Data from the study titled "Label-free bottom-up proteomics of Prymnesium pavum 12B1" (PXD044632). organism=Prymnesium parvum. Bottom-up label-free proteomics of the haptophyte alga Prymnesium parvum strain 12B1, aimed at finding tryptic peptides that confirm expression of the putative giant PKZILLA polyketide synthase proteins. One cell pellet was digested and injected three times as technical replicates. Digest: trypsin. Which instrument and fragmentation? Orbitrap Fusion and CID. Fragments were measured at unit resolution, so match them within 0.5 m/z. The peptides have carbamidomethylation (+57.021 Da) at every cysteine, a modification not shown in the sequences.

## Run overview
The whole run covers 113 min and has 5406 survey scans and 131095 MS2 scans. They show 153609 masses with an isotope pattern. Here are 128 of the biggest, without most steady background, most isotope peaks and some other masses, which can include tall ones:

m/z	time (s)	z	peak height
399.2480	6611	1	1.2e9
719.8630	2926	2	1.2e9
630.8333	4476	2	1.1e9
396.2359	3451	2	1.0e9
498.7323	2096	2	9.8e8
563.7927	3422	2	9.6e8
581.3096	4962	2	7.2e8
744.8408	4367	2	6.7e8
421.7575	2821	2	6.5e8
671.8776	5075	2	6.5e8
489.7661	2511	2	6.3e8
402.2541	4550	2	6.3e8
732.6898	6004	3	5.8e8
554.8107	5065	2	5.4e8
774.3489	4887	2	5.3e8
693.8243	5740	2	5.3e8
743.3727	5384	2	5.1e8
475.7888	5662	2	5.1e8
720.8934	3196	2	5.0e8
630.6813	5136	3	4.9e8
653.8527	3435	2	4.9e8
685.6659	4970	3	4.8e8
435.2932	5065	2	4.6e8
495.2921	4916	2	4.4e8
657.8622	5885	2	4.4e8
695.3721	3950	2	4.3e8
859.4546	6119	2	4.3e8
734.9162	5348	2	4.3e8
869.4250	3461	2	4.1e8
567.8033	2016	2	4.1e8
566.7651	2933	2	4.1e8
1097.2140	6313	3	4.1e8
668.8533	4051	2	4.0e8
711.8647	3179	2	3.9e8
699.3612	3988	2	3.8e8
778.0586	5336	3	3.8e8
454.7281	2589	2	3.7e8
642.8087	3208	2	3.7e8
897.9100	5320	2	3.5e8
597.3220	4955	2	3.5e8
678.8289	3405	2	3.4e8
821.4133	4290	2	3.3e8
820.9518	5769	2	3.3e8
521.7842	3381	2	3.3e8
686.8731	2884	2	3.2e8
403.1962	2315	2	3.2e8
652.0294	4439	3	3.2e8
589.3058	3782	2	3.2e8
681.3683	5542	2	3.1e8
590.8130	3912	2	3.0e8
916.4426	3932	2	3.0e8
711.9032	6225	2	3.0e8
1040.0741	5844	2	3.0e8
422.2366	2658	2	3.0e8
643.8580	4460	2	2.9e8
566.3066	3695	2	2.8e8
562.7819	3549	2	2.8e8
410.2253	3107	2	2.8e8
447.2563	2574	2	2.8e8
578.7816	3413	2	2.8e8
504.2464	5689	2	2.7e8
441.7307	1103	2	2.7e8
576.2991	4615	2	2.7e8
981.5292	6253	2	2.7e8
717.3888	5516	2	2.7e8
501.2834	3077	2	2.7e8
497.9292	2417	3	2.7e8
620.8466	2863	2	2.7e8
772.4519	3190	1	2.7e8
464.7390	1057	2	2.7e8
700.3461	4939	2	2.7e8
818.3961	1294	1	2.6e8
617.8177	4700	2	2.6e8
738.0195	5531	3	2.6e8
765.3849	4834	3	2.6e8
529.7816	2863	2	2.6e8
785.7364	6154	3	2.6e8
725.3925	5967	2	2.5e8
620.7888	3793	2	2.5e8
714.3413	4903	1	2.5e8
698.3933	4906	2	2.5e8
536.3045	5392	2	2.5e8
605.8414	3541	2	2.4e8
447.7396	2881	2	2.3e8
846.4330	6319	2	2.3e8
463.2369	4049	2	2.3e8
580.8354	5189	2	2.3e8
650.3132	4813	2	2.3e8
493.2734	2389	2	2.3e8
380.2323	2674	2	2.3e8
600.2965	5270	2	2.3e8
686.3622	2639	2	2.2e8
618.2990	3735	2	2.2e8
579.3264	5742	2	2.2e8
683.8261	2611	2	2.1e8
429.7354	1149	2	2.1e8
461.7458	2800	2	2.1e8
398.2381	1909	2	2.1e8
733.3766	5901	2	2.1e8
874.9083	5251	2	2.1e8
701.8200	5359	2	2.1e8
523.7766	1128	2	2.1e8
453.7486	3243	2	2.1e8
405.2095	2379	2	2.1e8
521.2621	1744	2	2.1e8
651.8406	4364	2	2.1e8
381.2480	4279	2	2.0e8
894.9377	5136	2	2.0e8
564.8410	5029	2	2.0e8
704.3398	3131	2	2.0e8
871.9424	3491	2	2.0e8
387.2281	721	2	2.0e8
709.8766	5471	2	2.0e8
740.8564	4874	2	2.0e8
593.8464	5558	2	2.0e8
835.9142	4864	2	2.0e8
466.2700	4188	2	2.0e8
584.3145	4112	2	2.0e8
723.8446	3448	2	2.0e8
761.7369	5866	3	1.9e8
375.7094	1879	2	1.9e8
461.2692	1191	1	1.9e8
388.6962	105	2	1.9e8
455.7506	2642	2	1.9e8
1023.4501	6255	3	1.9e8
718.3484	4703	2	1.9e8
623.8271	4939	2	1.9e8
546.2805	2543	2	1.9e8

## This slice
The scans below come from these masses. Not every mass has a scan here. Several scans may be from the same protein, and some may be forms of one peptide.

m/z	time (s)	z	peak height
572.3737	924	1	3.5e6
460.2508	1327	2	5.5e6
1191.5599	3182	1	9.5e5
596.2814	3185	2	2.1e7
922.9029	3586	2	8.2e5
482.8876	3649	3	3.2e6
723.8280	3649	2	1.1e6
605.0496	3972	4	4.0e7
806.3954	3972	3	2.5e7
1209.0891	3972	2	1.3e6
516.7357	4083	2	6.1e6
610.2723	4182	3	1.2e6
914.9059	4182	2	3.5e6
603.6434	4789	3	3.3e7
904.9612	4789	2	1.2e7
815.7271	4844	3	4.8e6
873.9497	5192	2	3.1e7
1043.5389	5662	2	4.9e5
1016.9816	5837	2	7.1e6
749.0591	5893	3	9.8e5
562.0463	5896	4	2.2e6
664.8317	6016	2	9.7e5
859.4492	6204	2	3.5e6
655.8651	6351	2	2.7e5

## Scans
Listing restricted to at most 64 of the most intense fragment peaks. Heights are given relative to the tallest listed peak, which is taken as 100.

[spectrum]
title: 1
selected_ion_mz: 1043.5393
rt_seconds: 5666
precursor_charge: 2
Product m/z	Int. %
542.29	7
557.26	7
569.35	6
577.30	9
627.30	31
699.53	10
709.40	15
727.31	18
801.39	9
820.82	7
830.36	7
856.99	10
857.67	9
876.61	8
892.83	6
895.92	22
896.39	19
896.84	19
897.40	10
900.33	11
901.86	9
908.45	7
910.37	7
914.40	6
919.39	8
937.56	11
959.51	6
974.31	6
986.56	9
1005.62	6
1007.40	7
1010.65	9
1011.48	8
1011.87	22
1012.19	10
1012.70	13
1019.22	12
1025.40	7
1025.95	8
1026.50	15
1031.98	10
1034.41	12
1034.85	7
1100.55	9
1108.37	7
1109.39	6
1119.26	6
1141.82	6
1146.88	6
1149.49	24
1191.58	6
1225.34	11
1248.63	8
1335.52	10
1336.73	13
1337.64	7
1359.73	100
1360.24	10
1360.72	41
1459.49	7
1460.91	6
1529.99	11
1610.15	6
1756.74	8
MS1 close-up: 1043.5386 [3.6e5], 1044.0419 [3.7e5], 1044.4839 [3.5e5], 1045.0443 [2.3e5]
Interpretation: AVLASDGLPIYETEPLGGQR, good
Interpreted peaks: 557.26 -> b6, 627.30 -> y6, 699.53 -> a8, 709.40 -> b8-H2O, 727.31 -> b8, 857.67 -> y16-H2O++ or y8, 901.86 -> y17++, 919.39 -> b10-H2O, 937.56 -> b10, 986.56 -> y9, 1034.41 -> parent-H2O++, 1100.55 -> b11, 1149.49 -> y10, 1359.73 -> y12, 1459.49 -> b14, 1529.99 -> y14

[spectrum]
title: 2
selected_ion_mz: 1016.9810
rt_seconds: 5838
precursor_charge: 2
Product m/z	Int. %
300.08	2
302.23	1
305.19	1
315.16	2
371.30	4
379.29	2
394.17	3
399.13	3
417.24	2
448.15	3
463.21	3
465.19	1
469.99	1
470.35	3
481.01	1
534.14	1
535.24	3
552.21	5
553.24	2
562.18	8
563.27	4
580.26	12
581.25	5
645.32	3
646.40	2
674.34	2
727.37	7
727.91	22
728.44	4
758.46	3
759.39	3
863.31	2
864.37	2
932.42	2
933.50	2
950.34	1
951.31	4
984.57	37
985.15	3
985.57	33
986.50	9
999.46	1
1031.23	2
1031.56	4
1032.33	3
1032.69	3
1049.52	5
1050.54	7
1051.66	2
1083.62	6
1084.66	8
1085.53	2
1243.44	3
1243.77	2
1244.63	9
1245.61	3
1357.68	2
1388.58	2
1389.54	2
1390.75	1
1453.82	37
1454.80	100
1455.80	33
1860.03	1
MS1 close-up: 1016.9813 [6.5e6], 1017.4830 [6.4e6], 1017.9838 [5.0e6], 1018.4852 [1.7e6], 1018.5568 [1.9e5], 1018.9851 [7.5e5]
Interpretation: YDDSVPLCVPEINADVAR, good
Interpreted peaks: 394.17 -> b3, 463.21 -> b4-H2O, 552.21 -> a5, 562.18 -> b5-H2O, 580.26 -> b5, 581.25 -> b5 iso1, 645.32 -> y6, 727.37 -> y13++, 758.46 -> y7, 932.42 -> b8-H2O, 933.50 -> b8-H2O iso1, 984.57 -> y9, 1031.56 -> b9-H2O, 1049.52 -> b9, 1083.62 -> y10, 1453.82 -> y13

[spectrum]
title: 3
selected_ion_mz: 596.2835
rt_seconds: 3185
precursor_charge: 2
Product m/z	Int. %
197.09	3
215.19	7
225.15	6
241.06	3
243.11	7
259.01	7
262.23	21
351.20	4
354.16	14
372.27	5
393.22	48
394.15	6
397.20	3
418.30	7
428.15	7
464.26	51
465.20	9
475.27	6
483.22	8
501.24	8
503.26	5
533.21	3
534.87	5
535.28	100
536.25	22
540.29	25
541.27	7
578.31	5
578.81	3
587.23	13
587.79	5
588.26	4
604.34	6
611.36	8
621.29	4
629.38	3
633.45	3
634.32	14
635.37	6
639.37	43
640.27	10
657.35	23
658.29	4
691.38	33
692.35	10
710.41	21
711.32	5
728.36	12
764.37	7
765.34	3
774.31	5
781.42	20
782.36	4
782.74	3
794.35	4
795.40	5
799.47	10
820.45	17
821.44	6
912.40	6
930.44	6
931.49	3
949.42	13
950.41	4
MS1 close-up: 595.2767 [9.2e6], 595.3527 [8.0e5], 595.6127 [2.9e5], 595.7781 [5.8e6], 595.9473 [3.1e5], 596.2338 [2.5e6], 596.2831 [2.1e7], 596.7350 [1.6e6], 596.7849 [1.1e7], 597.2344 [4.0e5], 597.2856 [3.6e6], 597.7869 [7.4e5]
Interpretation: ELEEGVAAMSR, firm
Interpreted peaks: 215.19 -> a2, 225.15 -> b2-H2O, 243.11 -> b2, 262.23 -> y2, 354.16 -> b3-H2O, 372.27 -> b3, 393.22 -> y3, 394.15 -> y3 iso1, 464.26 -> y4, 465.20 -> y4 iso1, 475.27 -> y9++, 483.22 -> b4-H2O, 501.24 -> b4, 535.28 -> y5, 536.25 -> y5 iso1, 540.29 -> b5-H2O, 541.27 -> b5-H2O iso1, 587.23 -> parent-H2O++, 629.38 -> a6, 634.32 -> y6, 635.37 -> y6 iso1, 639.37 -> b6-H2O, 640.27 -> b6-H2O iso1, 657.35 -> b6, 658.29 -> b6 iso1, 691.38 -> y7, 692.35 -> y7 iso1, 710.41 -> b7-H2O, 711.32 -> b7-H2O iso1, 728.36 -> b7, 781.42 -> b8-H2O, 782.36 -> b8-H2O iso1, 799.47 -> b8, 820.45 -> y8, 821.44 -> y8 iso1, 912.40 -> b9-H2O, 930.44 -> b9, 949.42 -> y9, 950.41 -> y9 iso1

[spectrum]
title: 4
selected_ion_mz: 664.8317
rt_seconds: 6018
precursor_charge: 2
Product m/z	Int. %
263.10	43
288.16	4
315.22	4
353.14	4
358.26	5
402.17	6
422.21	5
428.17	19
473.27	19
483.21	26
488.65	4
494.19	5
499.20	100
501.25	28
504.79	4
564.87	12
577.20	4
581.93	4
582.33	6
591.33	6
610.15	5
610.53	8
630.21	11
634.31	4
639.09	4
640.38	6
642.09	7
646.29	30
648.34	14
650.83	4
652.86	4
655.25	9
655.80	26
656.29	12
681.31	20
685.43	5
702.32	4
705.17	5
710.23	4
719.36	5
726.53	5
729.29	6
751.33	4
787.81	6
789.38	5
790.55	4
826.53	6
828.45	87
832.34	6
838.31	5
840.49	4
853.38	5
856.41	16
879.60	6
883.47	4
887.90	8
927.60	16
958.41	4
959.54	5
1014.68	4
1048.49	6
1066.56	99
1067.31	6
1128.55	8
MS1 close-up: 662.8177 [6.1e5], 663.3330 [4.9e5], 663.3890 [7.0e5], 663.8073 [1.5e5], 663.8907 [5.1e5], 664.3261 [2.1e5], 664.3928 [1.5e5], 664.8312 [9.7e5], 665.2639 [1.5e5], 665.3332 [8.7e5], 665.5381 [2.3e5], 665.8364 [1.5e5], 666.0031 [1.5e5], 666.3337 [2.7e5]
Interpretation: AENSVFAHPLPF, firm
Interpreted peaks: 263.10 -> y2, 315.22 -> b3, 358.26 -> y3-H2O, 402.17 -> b4, 473.27 -> y4, 483.21 -> b5-H2O, 501.25 -> b5, 564.87 -> y10++, 610.53 -> y5, 630.21 -> b6-H2O, 648.34 -> b6, 655.80 -> parent-H2O++, 681.31 -> y6, 702.32 -> b7-NH3, 719.36 -> b7, 828.45 -> y7, 838.31 -> b8-H2O, 856.41 -> b8, 927.60 -> y8, 1014.68 -> y9, 1048.49 -> b10-H2O, 1066.56 -> b10, 1128.55 -> y10

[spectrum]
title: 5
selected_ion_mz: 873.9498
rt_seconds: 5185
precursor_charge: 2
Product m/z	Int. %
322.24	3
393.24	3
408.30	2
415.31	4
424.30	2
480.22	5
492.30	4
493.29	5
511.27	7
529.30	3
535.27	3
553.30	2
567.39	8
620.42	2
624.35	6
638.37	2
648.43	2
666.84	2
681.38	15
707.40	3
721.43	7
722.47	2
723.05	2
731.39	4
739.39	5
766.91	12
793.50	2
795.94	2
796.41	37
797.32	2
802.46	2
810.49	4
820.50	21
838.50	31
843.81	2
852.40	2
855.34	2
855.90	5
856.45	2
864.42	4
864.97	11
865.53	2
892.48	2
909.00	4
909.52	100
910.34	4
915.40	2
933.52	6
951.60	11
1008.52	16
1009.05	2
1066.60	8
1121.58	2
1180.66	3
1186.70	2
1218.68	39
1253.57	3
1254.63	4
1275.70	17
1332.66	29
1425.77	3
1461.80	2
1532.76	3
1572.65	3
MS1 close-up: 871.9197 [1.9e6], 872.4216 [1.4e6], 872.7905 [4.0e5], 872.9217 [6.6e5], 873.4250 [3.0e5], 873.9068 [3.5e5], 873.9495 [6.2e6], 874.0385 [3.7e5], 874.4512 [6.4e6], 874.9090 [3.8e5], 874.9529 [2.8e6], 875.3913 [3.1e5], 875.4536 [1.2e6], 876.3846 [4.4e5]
Interpretation: LTAEGGPLVIDNSSAFR, firm
Interpreted peaks: 322.24 -> y2, 393.24 -> y3, 415.31 -> b4, 480.22 -> y4, 511.27 -> b6-H2O, 529.30 -> b6, 567.39 -> y5, 638.37 -> y12++, 666.84 -> y13++, 681.38 -> y6, 721.43 -> b8-H2O, 722.47 -> b8-H2O iso1, 731.39 -> y14++, 739.39 -> b8, 766.91 -> y15++, 796.41 -> y7, 797.32 -> y7 iso1, 810.49 -> a9, 820.50 -> b9-H2O, 838.50 -> b9, 864.97 -> parent-H2O++, 892.48 -> y8-NH3, 909.52 -> y8, 910.34 -> y8 iso1, 933.52 -> b10-H2O, 951.60 -> b10, 1008.52 -> y9, 1066.60 -> b11, 1121.58 -> y10, 1180.66 -> b12, 1218.68 -> y11, 1275.70 -> y12, 1332.66 -> y13, 1425.77 -> b15, 1461.80 -> y14, 1532.76 -> y15

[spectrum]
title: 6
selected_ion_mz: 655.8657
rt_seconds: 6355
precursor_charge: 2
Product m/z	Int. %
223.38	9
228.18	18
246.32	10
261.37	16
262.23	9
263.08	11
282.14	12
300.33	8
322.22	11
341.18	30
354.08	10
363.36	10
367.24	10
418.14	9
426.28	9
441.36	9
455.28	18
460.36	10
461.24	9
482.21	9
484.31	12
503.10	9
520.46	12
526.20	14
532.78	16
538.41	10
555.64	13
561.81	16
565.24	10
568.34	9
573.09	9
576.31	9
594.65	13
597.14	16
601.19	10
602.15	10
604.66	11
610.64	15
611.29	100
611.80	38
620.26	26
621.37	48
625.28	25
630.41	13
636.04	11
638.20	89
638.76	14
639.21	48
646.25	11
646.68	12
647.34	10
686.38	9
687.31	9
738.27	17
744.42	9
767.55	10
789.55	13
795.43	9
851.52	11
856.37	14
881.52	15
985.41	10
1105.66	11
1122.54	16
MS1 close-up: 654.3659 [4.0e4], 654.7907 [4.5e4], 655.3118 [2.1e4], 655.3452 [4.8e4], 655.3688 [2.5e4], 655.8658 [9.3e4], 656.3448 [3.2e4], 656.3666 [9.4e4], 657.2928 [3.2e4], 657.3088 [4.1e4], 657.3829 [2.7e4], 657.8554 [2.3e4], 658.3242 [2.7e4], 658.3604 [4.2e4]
Interpretation: [Formyl]-GAALNAVLIAEAVA, good
Interpreted peaks: 228.18 -> b3, 341.18 -> b4, 455.28 -> b5, 460.36 -> y5, 526.20 -> b6, 573.09 -> y6, 625.28 -> b7, 646.68 -> parent-H2O++, 686.38 -> y7, 738.27 -> b8, 851.52 -> b9, 856.37 -> y9, 1122.54 -> b12

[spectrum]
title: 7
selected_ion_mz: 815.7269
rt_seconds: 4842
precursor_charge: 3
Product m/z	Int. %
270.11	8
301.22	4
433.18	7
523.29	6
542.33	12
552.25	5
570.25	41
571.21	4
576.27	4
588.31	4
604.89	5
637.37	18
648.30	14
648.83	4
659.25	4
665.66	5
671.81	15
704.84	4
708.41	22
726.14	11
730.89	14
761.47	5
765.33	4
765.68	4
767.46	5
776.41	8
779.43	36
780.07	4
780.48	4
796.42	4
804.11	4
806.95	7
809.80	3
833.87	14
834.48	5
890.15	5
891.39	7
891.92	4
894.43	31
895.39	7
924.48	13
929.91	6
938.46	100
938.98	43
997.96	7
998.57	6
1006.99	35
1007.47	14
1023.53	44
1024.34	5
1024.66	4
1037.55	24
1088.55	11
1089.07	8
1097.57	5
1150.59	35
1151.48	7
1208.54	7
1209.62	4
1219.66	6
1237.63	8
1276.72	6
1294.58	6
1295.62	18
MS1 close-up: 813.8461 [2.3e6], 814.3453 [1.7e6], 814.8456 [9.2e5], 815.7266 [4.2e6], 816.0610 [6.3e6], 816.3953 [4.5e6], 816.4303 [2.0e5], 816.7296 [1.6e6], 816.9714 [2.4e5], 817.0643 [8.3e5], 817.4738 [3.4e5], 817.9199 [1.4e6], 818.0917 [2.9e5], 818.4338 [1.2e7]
Interpretation: [Formyl]-QLYHPEQLISGKEDAANNYAR, good
Interpreted peaks: 270.11 -> b2, 433.18 -> b3, 523.29 -> y4, 542.33 -> a4, 552.25 -> b4-H2O, 570.25 -> b4, 571.21 -> b4 iso1, 576.27 -> y10++, 604.89 -> y11++, 637.37 -> y5, 648.30 -> y12++, 671.81 -> y18+++, 704.84 -> y13++, 708.41 -> y6, 726.14 -> y19+++, 767.46 -> b13-H2O++, 776.41 -> b13++, 779.43 -> y7, 796.42 -> b6, 833.87 -> b14++, 890.15 -> y16++, 894.43 -> y8, 895.39 -> y8 iso1, 924.48 -> b7, 938.46 -> y17++, 1006.99 -> y18++, 1023.53 -> y9, 1024.34 -> y9 iso1, 1037.55 -> b8, 1088.55 -> y19++, 1150.59 -> b9, 1208.54 -> y11, 1209.62 -> y11 iso1, 1219.66 -> b10-H2O, 1237.63 -> b10, 1276.72 -> b11-H2O, 1294.58 -> b11, 1295.62 -> y12

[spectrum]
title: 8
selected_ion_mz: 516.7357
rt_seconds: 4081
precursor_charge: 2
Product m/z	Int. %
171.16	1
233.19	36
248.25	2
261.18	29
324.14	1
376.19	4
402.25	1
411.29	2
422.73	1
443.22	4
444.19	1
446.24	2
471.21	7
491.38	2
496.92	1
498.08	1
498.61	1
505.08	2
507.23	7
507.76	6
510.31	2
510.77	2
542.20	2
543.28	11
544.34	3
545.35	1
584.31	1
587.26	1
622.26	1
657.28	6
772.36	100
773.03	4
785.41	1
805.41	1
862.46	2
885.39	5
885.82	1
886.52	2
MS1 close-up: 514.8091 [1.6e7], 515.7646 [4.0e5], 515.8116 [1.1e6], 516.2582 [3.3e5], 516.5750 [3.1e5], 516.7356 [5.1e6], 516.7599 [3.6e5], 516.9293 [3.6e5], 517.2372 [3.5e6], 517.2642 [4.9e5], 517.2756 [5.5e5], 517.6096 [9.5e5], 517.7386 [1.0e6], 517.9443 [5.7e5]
Interpretation: FLDDMYTK, firm
Interpreted peaks: 233.19 -> a2, 261.18 -> b2, 376.19 -> b3, 411.29 -> y3, 443.22 -> y7++, 491.38 -> b4, 507.76 -> parent-H2O++, 657.28 -> y5, 772.36 -> y6, 885.39 -> y7

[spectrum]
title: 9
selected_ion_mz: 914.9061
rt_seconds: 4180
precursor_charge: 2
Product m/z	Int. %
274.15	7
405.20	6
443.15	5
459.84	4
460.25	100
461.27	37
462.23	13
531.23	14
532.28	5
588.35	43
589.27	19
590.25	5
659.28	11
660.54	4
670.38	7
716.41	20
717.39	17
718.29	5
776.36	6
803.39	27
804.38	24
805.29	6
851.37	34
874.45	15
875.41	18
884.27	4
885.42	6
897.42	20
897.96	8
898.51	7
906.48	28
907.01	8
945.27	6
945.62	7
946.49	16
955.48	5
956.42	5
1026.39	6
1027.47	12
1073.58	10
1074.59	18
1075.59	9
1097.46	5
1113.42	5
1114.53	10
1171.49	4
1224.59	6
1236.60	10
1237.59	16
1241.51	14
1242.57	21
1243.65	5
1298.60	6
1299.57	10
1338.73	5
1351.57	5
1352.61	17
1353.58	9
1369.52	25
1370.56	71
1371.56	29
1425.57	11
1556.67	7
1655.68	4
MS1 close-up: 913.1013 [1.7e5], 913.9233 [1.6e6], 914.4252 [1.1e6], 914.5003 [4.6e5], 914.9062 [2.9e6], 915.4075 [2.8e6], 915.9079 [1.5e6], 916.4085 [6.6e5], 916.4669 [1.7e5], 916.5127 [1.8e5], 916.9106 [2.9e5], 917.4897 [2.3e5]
Interpretation: CIMSTYQAASGAGAPGMR, firm
Interpreted peaks: 274.15 -> b2, 405.20 -> b3, 443.15 -> y4-NH3, 460.25 -> y4, 461.27 -> y4 iso1, 531.23 -> y5, 532.28 -> y5 iso1, 588.35 -> y6, 589.27 -> y6 iso1, 659.28 -> y7, 716.41 -> y8, 803.39 -> y9, 874.45 -> y10, 884.27 -> b7, 955.48 -> b8, 1026.39 -> b9, 1073.58 -> y12, 1113.42 -> b10, 1224.59 -> b12-NH3, 1236.60 -> y13, 1241.51 -> b12, 1298.60 -> b13, 1351.57 -> b14-H2O, 1352.61 -> b14-NH3, 1353.58 -> b14-NH3 iso1, 1369.52 -> b14

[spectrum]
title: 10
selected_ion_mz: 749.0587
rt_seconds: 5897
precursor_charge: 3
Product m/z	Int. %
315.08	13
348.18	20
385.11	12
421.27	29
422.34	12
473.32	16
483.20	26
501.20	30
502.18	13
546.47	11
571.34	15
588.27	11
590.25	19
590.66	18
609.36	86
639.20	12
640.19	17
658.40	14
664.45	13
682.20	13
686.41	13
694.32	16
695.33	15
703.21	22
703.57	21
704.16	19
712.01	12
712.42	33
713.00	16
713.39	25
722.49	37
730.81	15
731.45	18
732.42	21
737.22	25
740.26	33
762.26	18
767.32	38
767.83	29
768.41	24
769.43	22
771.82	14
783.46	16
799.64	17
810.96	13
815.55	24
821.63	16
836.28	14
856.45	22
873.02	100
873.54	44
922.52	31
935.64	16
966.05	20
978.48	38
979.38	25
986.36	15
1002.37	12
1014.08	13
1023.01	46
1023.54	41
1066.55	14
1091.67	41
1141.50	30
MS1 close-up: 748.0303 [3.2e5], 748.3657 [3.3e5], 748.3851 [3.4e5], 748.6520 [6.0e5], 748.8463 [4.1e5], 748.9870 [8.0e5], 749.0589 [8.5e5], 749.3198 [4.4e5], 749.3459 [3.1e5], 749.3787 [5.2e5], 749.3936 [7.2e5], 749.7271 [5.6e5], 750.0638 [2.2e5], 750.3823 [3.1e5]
Relative to scan 4, the neutral mass is about 916.51 Da heavier. The peaks in common include scan 4's b3, b5, b8 and b10. Moved by the same mass, divided by the ion's charge: that scan's y10++ to 1023.01 (y18++ here).
Interpretation: AENSVFAHPLPFNVIPHIDK, firm
Interpreted peaks: 315.08 -> b3, 385.11 -> b4-NH3, 483.20 -> b5-H2O, 501.20 -> b5, 502.18 -> b5 iso1, 590.25 -> y10++, 609.36 -> y5, 713.00 -> b13++, 722.49 -> y6, 799.64 -> y14++, 821.63 -> y7, 856.45 -> b8, 873.02 -> y15++, 922.52 -> y16++, 935.64 -> y8, 966.05 -> y17++, 1023.01 -> y18++, 1066.55 -> b10

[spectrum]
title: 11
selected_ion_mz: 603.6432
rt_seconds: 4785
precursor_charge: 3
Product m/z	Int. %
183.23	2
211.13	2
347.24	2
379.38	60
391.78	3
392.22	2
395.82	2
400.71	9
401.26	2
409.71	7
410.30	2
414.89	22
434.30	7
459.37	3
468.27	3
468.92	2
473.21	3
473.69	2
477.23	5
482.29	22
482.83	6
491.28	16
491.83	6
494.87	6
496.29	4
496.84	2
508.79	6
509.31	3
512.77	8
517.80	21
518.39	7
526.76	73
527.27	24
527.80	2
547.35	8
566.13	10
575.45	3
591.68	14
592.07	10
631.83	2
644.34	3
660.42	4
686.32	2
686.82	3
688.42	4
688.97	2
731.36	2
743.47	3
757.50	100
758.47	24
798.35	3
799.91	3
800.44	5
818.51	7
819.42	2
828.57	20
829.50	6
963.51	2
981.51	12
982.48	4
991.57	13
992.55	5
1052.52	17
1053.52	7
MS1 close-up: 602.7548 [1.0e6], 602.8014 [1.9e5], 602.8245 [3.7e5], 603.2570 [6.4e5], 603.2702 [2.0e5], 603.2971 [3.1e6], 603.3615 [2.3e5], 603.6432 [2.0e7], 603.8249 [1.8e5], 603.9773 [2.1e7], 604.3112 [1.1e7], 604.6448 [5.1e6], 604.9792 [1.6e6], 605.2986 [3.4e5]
Interpretation: IHFVM[Oxidation]SSYAPIISAEK, firm
Interpreted peaks: 347.24 -> y3, 379.38 -> y7++, 400.71 -> b7-H2O++, 409.71 -> b7++, 414.89 -> y8++, 434.30 -> y4, 482.29 -> b8-H2O++, 491.28 -> b8++, 496.29 -> y9++, 517.80 -> b9-H2O++, 526.76 -> b9++, 547.35 -> y5, 566.13 -> y15+++ or b10-H2O++, 575.45 -> b10++, 644.34 -> b5, 660.42 -> y6, 688.42 -> b12++, 731.36 -> b6, 757.50 -> y7, 758.47 -> y7 iso1, 800.44 -> b7-H2O, 818.51 -> b7, 819.42 -> b7 iso1, 828.57 -> y8, 829.50 -> y8 iso1, 963.51 -> b8-H2O, 981.51 -> b8, 982.48 -> b8 iso1, 991.57 -> y9, 992.55 -> y9 iso1, 1052.52 -> b9, 1053.52 -> b9 iso1

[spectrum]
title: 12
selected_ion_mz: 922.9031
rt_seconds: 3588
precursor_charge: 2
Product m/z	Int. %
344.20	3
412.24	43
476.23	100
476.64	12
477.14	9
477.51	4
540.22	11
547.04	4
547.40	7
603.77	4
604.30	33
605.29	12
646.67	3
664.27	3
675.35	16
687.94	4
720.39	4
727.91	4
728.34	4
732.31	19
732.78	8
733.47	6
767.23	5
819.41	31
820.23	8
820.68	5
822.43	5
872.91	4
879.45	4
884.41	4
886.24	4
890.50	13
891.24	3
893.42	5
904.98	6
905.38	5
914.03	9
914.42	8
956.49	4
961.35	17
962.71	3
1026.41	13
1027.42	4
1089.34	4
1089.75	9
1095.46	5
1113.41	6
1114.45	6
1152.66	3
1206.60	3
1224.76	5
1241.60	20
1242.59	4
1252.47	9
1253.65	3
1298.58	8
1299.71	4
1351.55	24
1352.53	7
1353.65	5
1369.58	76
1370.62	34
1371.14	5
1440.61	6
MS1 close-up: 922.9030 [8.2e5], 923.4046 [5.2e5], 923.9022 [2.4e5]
Relative to scan 9, the neutral mass is about 15.99 Da heavier. Recurring here: that scan's b7, b9, b10, b12, b13 and b14. Moved by the same mass: that scan's y4 to 476.23, y5 to 547.40, y6 to 604.30, y7 to 675.35, y8 to 732.31.
Interpretation: CIMSTYQAASGAGAPGM[Oxidation]R, firm
Interpreted peaks: 476.23 -> y4, 547.40 -> y5, 604.30 -> y6, 605.29 -> y6 iso1, 675.35 -> y7, 728.34 -> a6, 732.31 -> y8, 819.41 -> y9, 820.23 -> y9 iso1, 884.41 -> b7, 890.50 -> y10, 914.03 -> parent-H2O++, 961.35 -> y11, 1026.41 -> b9, 1027.42 -> b9 iso1, 1089.75 -> y12, 1095.46 -> b10-H2O, 1113.41 -> b10, 1114.45 -> b10 iso1, 1241.60 -> b12, 1242.59 -> b12 iso1, 1252.47 -> y13, 1253.65 -> y13 iso1, 1298.58 -> b13, 1299.71 -> b13 iso1, 1351.55 -> b14-H2O, 1369.58 -> b14, 1370.62 -> b14 iso1, 1440.61 -> y15

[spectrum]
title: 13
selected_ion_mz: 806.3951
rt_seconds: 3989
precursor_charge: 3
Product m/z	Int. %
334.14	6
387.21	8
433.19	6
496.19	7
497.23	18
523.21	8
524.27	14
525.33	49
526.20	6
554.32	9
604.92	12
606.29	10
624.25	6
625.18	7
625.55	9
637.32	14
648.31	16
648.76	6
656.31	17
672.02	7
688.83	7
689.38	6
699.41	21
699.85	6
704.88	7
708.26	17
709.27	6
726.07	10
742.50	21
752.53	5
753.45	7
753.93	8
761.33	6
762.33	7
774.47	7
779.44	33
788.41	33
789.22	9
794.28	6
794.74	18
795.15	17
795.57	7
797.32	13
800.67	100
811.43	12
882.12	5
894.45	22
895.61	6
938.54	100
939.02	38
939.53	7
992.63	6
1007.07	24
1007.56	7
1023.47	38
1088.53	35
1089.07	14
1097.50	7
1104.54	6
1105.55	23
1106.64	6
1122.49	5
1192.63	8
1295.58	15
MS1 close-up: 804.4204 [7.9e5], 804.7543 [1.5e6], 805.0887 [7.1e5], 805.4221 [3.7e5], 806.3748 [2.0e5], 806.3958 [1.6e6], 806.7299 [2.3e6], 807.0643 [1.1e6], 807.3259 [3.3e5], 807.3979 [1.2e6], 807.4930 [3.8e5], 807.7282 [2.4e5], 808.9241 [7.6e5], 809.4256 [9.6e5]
Against scan 7, this peptide measures about 28.00 Da lighter. Recurring here: that scan's y11++, y12, y12++, y13++, y17++, y18++, y19++ and y19+++.
Interpretation: QLYHPEQLISGKEDAANNYAR, firm
Interpreted peaks: 387.21 -> b3-H2O, 523.21 -> y4, 524.27 -> b4-H2O, 525.33 -> b4-NH3, 526.20 -> b4-NH3 iso1, 604.92 -> y11++, 637.32 -> y5, 648.31 -> y12++, 688.83 -> b12-H2O++, 704.88 -> y13++, 708.26 -> y6, 709.27 -> y6 iso1, 726.07 -> y19+++, 752.53 -> y14-H2O++, 779.44 -> y7, 800.67 -> parent-H2O+++, 894.45 -> y8, 895.61 -> y8 iso1, 938.54 -> y17++, 1007.07 -> y18++, 1023.47 -> y9, 1088.53 -> y19++, 1104.54 -> b9-H2O, 1105.55 -> b9-NH3, 1106.64 -> b9-NH3 iso1, 1192.63 -> b10-NH3, 1295.58 -> y12

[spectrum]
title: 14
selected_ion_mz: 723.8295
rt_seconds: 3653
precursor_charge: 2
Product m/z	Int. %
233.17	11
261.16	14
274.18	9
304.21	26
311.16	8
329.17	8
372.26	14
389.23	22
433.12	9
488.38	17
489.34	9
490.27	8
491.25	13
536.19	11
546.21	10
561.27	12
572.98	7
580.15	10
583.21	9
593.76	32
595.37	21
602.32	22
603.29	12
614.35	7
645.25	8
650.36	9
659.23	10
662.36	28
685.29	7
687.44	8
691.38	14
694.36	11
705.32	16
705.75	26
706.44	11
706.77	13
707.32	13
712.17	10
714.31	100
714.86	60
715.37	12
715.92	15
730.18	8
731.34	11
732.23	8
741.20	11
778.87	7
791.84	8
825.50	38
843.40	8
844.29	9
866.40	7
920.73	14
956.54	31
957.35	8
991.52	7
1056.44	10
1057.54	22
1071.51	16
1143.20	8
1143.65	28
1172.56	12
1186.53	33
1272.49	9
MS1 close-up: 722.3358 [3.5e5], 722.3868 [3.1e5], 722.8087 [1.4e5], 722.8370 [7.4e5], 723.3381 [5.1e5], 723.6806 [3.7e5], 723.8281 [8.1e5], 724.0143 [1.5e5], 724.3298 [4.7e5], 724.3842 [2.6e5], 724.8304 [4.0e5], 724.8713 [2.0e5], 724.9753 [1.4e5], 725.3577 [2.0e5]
Relative to scan 8, this peptide measures about 414.19 Da heavier. The peaks in common include scan 8's b2 and b4. Moved by the same mass, divided by the ion's charge: that scan's y3 to 825.50 (y6 here), y5 to 1071.51 (y8 here), y6 to 1186.53 (y9 here), y7++ to 650.36 (y10++ here).
Interpretation: FLDDMYTKEER, firm
Interpreted peaks: 233.17 -> a2, 261.16 -> b2, 304.21 -> y2, 433.12 -> y3, 491.25 -> b4, 536.19 -> y8++, 561.27 -> y4, 593.76 -> y9++, 650.36 -> y10++, 662.36 -> y5, 714.86 -> parent-H2O++, 825.50 -> y6, 956.54 -> y7, 957.35 -> y7 iso1, 1071.51 -> y8, 1143.65 -> b9, 1186.53 -> y9, 1272.49 -> b10

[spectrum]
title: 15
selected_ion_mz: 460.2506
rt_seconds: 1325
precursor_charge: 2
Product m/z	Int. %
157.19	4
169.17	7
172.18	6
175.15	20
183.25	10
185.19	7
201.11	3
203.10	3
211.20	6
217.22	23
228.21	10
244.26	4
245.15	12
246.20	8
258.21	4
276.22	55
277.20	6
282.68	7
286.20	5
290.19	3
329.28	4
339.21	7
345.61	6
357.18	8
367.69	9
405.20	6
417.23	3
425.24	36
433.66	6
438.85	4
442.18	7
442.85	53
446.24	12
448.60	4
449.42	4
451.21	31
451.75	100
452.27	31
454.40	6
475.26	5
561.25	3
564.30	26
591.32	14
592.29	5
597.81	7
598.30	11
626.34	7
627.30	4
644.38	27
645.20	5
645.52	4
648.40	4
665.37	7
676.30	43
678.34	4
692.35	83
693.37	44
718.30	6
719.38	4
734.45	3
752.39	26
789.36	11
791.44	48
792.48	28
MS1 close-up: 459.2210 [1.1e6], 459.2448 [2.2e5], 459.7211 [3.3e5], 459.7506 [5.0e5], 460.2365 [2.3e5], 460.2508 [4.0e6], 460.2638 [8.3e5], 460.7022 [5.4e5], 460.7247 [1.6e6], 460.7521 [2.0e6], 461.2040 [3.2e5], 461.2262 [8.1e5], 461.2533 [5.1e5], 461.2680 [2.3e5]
Interpretation: KVTWETR, firm
Interpreted peaks: 157.19 -> y1-H2O, 175.15 -> y1, 211.20 -> b2-NH3, 228.21 -> b2, 276.22 -> y2, 329.28 -> b3, 405.20 -> y3, 451.75 -> parent-H2O++, 591.32 -> y4, 592.29 -> y4 iso1, 626.34 -> b5-H2O, 644.38 -> b5, 645.20 -> b5 iso1, 692.35 -> y5, 693.37 -> y5 iso1, 791.44 -> y6, 792.48 -> y6 iso1

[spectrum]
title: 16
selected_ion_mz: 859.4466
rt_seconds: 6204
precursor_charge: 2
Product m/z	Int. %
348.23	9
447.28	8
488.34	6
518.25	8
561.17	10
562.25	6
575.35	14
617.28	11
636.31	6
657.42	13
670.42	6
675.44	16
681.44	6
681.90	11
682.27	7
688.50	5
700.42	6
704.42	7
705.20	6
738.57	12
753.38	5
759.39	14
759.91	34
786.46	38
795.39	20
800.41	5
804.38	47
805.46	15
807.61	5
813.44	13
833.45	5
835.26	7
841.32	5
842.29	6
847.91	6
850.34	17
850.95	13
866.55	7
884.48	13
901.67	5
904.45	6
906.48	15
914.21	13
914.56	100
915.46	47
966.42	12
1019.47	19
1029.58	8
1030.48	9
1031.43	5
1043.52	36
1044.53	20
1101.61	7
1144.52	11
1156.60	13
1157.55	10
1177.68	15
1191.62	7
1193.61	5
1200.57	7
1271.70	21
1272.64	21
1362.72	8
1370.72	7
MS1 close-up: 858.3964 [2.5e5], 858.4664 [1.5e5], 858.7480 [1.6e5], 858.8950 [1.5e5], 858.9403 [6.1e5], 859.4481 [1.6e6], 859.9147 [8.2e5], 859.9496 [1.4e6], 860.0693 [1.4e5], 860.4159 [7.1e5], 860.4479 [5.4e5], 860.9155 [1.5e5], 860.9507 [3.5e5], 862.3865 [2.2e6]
Interpretation: TVFVDLEPTVVDEVR, firm
Interpreted peaks: 348.23 -> b3, 447.28 -> b4, 518.25 -> y4, 617.28 -> y5, 636.31 -> y11++, 657.42 -> b6-H2O, 675.44 -> b6, 759.39 -> y13++, 786.46 -> b7-H2O, 804.38 -> b7, 805.46 -> b7 iso1, 850.34 -> parent-H2O++, 901.67 -> b8, 914.56 -> y8, 915.46 -> y8 iso1, 1043.52 -> y9, 1044.53 -> y9 iso1, 1101.61 -> b10, 1156.60 -> y10, 1157.55 -> y10 iso1, 1200.57 -> b11, 1271.70 -> y11, 1272.64 -> y11 iso1, 1370.72 -> y12

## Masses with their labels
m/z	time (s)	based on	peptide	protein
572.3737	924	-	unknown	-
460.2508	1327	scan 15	KVTWETR	aspartate-semialdehyde dehydrogenase (A0AB34JIF0)
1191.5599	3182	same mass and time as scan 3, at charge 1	ELEEGVAAMSR	aspartate-semialdehyde dehydrogenase (A0AB34JIF0)
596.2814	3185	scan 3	ELEEGVAAMSR	aspartate-semialdehyde dehydrogenase (A0AB34JIF0)
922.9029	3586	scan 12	CIMSTYQAASGAGAPGM[Oxidation]R	aspartate-semialdehyde dehydrogenase (A0AB34JIF0)
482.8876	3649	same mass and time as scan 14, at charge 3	FLDDMYTKEER	aspartate-semialdehyde dehydrogenase (A0AB34JIF0)
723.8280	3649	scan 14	FLDDMYTKEER	aspartate-semialdehyde dehydrogenase (A0AB34JIF0)
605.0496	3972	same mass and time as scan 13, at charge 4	QLYHPEQLISGKEDAANNYAR	Tubulin alpha chain (A0AB34K1P5)
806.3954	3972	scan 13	QLYHPEQLISGKEDAANNYAR	Tubulin alpha chain (A0AB34K1P5)
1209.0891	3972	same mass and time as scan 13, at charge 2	QLYHPEQLISGKEDAANNYAR	Tubulin alpha chain (A0AB34K1P5)
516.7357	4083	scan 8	FLDDMYTK	aspartate-semialdehyde dehydrogenase (A0AB34JIF0)
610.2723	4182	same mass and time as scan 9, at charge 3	CIMSTYQAASGAGAPGMR	aspartate-semialdehyde dehydrogenase (A0AB34JIF0)
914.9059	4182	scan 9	CIMSTYQAASGAGAPGMR	aspartate-semialdehyde dehydrogenase (A0AB34JIF0)
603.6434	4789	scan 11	IHFVM[Oxidation]SSYAPIISAEK	Tubulin alpha chain (A0AB34K1P5)
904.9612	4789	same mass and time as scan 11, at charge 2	IHFVM[Oxidation]SSYAPIISAEK	Tubulin alpha chain (A0AB34K1P5)
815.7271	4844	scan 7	[Formyl]-QLYHPEQLISGKEDAANNYAR	Tubulin alpha chain (A0AB34K1P5)
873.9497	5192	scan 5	LTAEGGPLVIDNSSAFR	aspartate-semialdehyde dehydrogenase (A0AB34JIF0)
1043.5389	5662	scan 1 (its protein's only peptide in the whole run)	AVLASDGLPIYETEPLGGQR	Bacterial surface antigen (D15) domain-containing protein (A0AB34IDU6) (rests on one peptide)
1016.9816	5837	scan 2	YDDSVPLCVPEINADVAR	aspartate-semialdehyde dehydrogenase (A0AB34JIF0)
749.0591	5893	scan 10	AENSVFAHPLPFNVIPHIDK	aspartate-semialdehyde dehydrogenase (A0AB34JIF0)
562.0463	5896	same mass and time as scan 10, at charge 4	AENSVFAHPLPFNVIPHIDK	aspartate-semialdehyde dehydrogenase (A0AB34JIF0)
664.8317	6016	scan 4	AENSVFAHPLPF	aspartate-semialdehyde dehydrogenase (A0AB34JIF0)
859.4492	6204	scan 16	TVFVDLEPTVVDEVR	Tubulin alpha chain (A0AB34K1P5)
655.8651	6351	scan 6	[Formyl]-GAALNAVLIAEAVA	aspartate-semialdehyde dehydrogenase (A0AB34JIF0)

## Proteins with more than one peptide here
- Scans 2, 3, 4, 5, 6, 8, 9, 10, 12, 14 and 15: 10 peptides of aspartate-semialdehyde dehydrogenase (AB1Y20_021501, A0AB34JIF0). These scans cover residues 140-174, 207-235, 239-276 and 377-390 of its 390 residues.
- Scans 7, 11, 13 and 16: 3 peptides of Tubulin alpha chain (AB1Y20_015867, A0AB34K1P5). These scans cover residues 120-134, 140-160 and 320-335 of its 506 residues.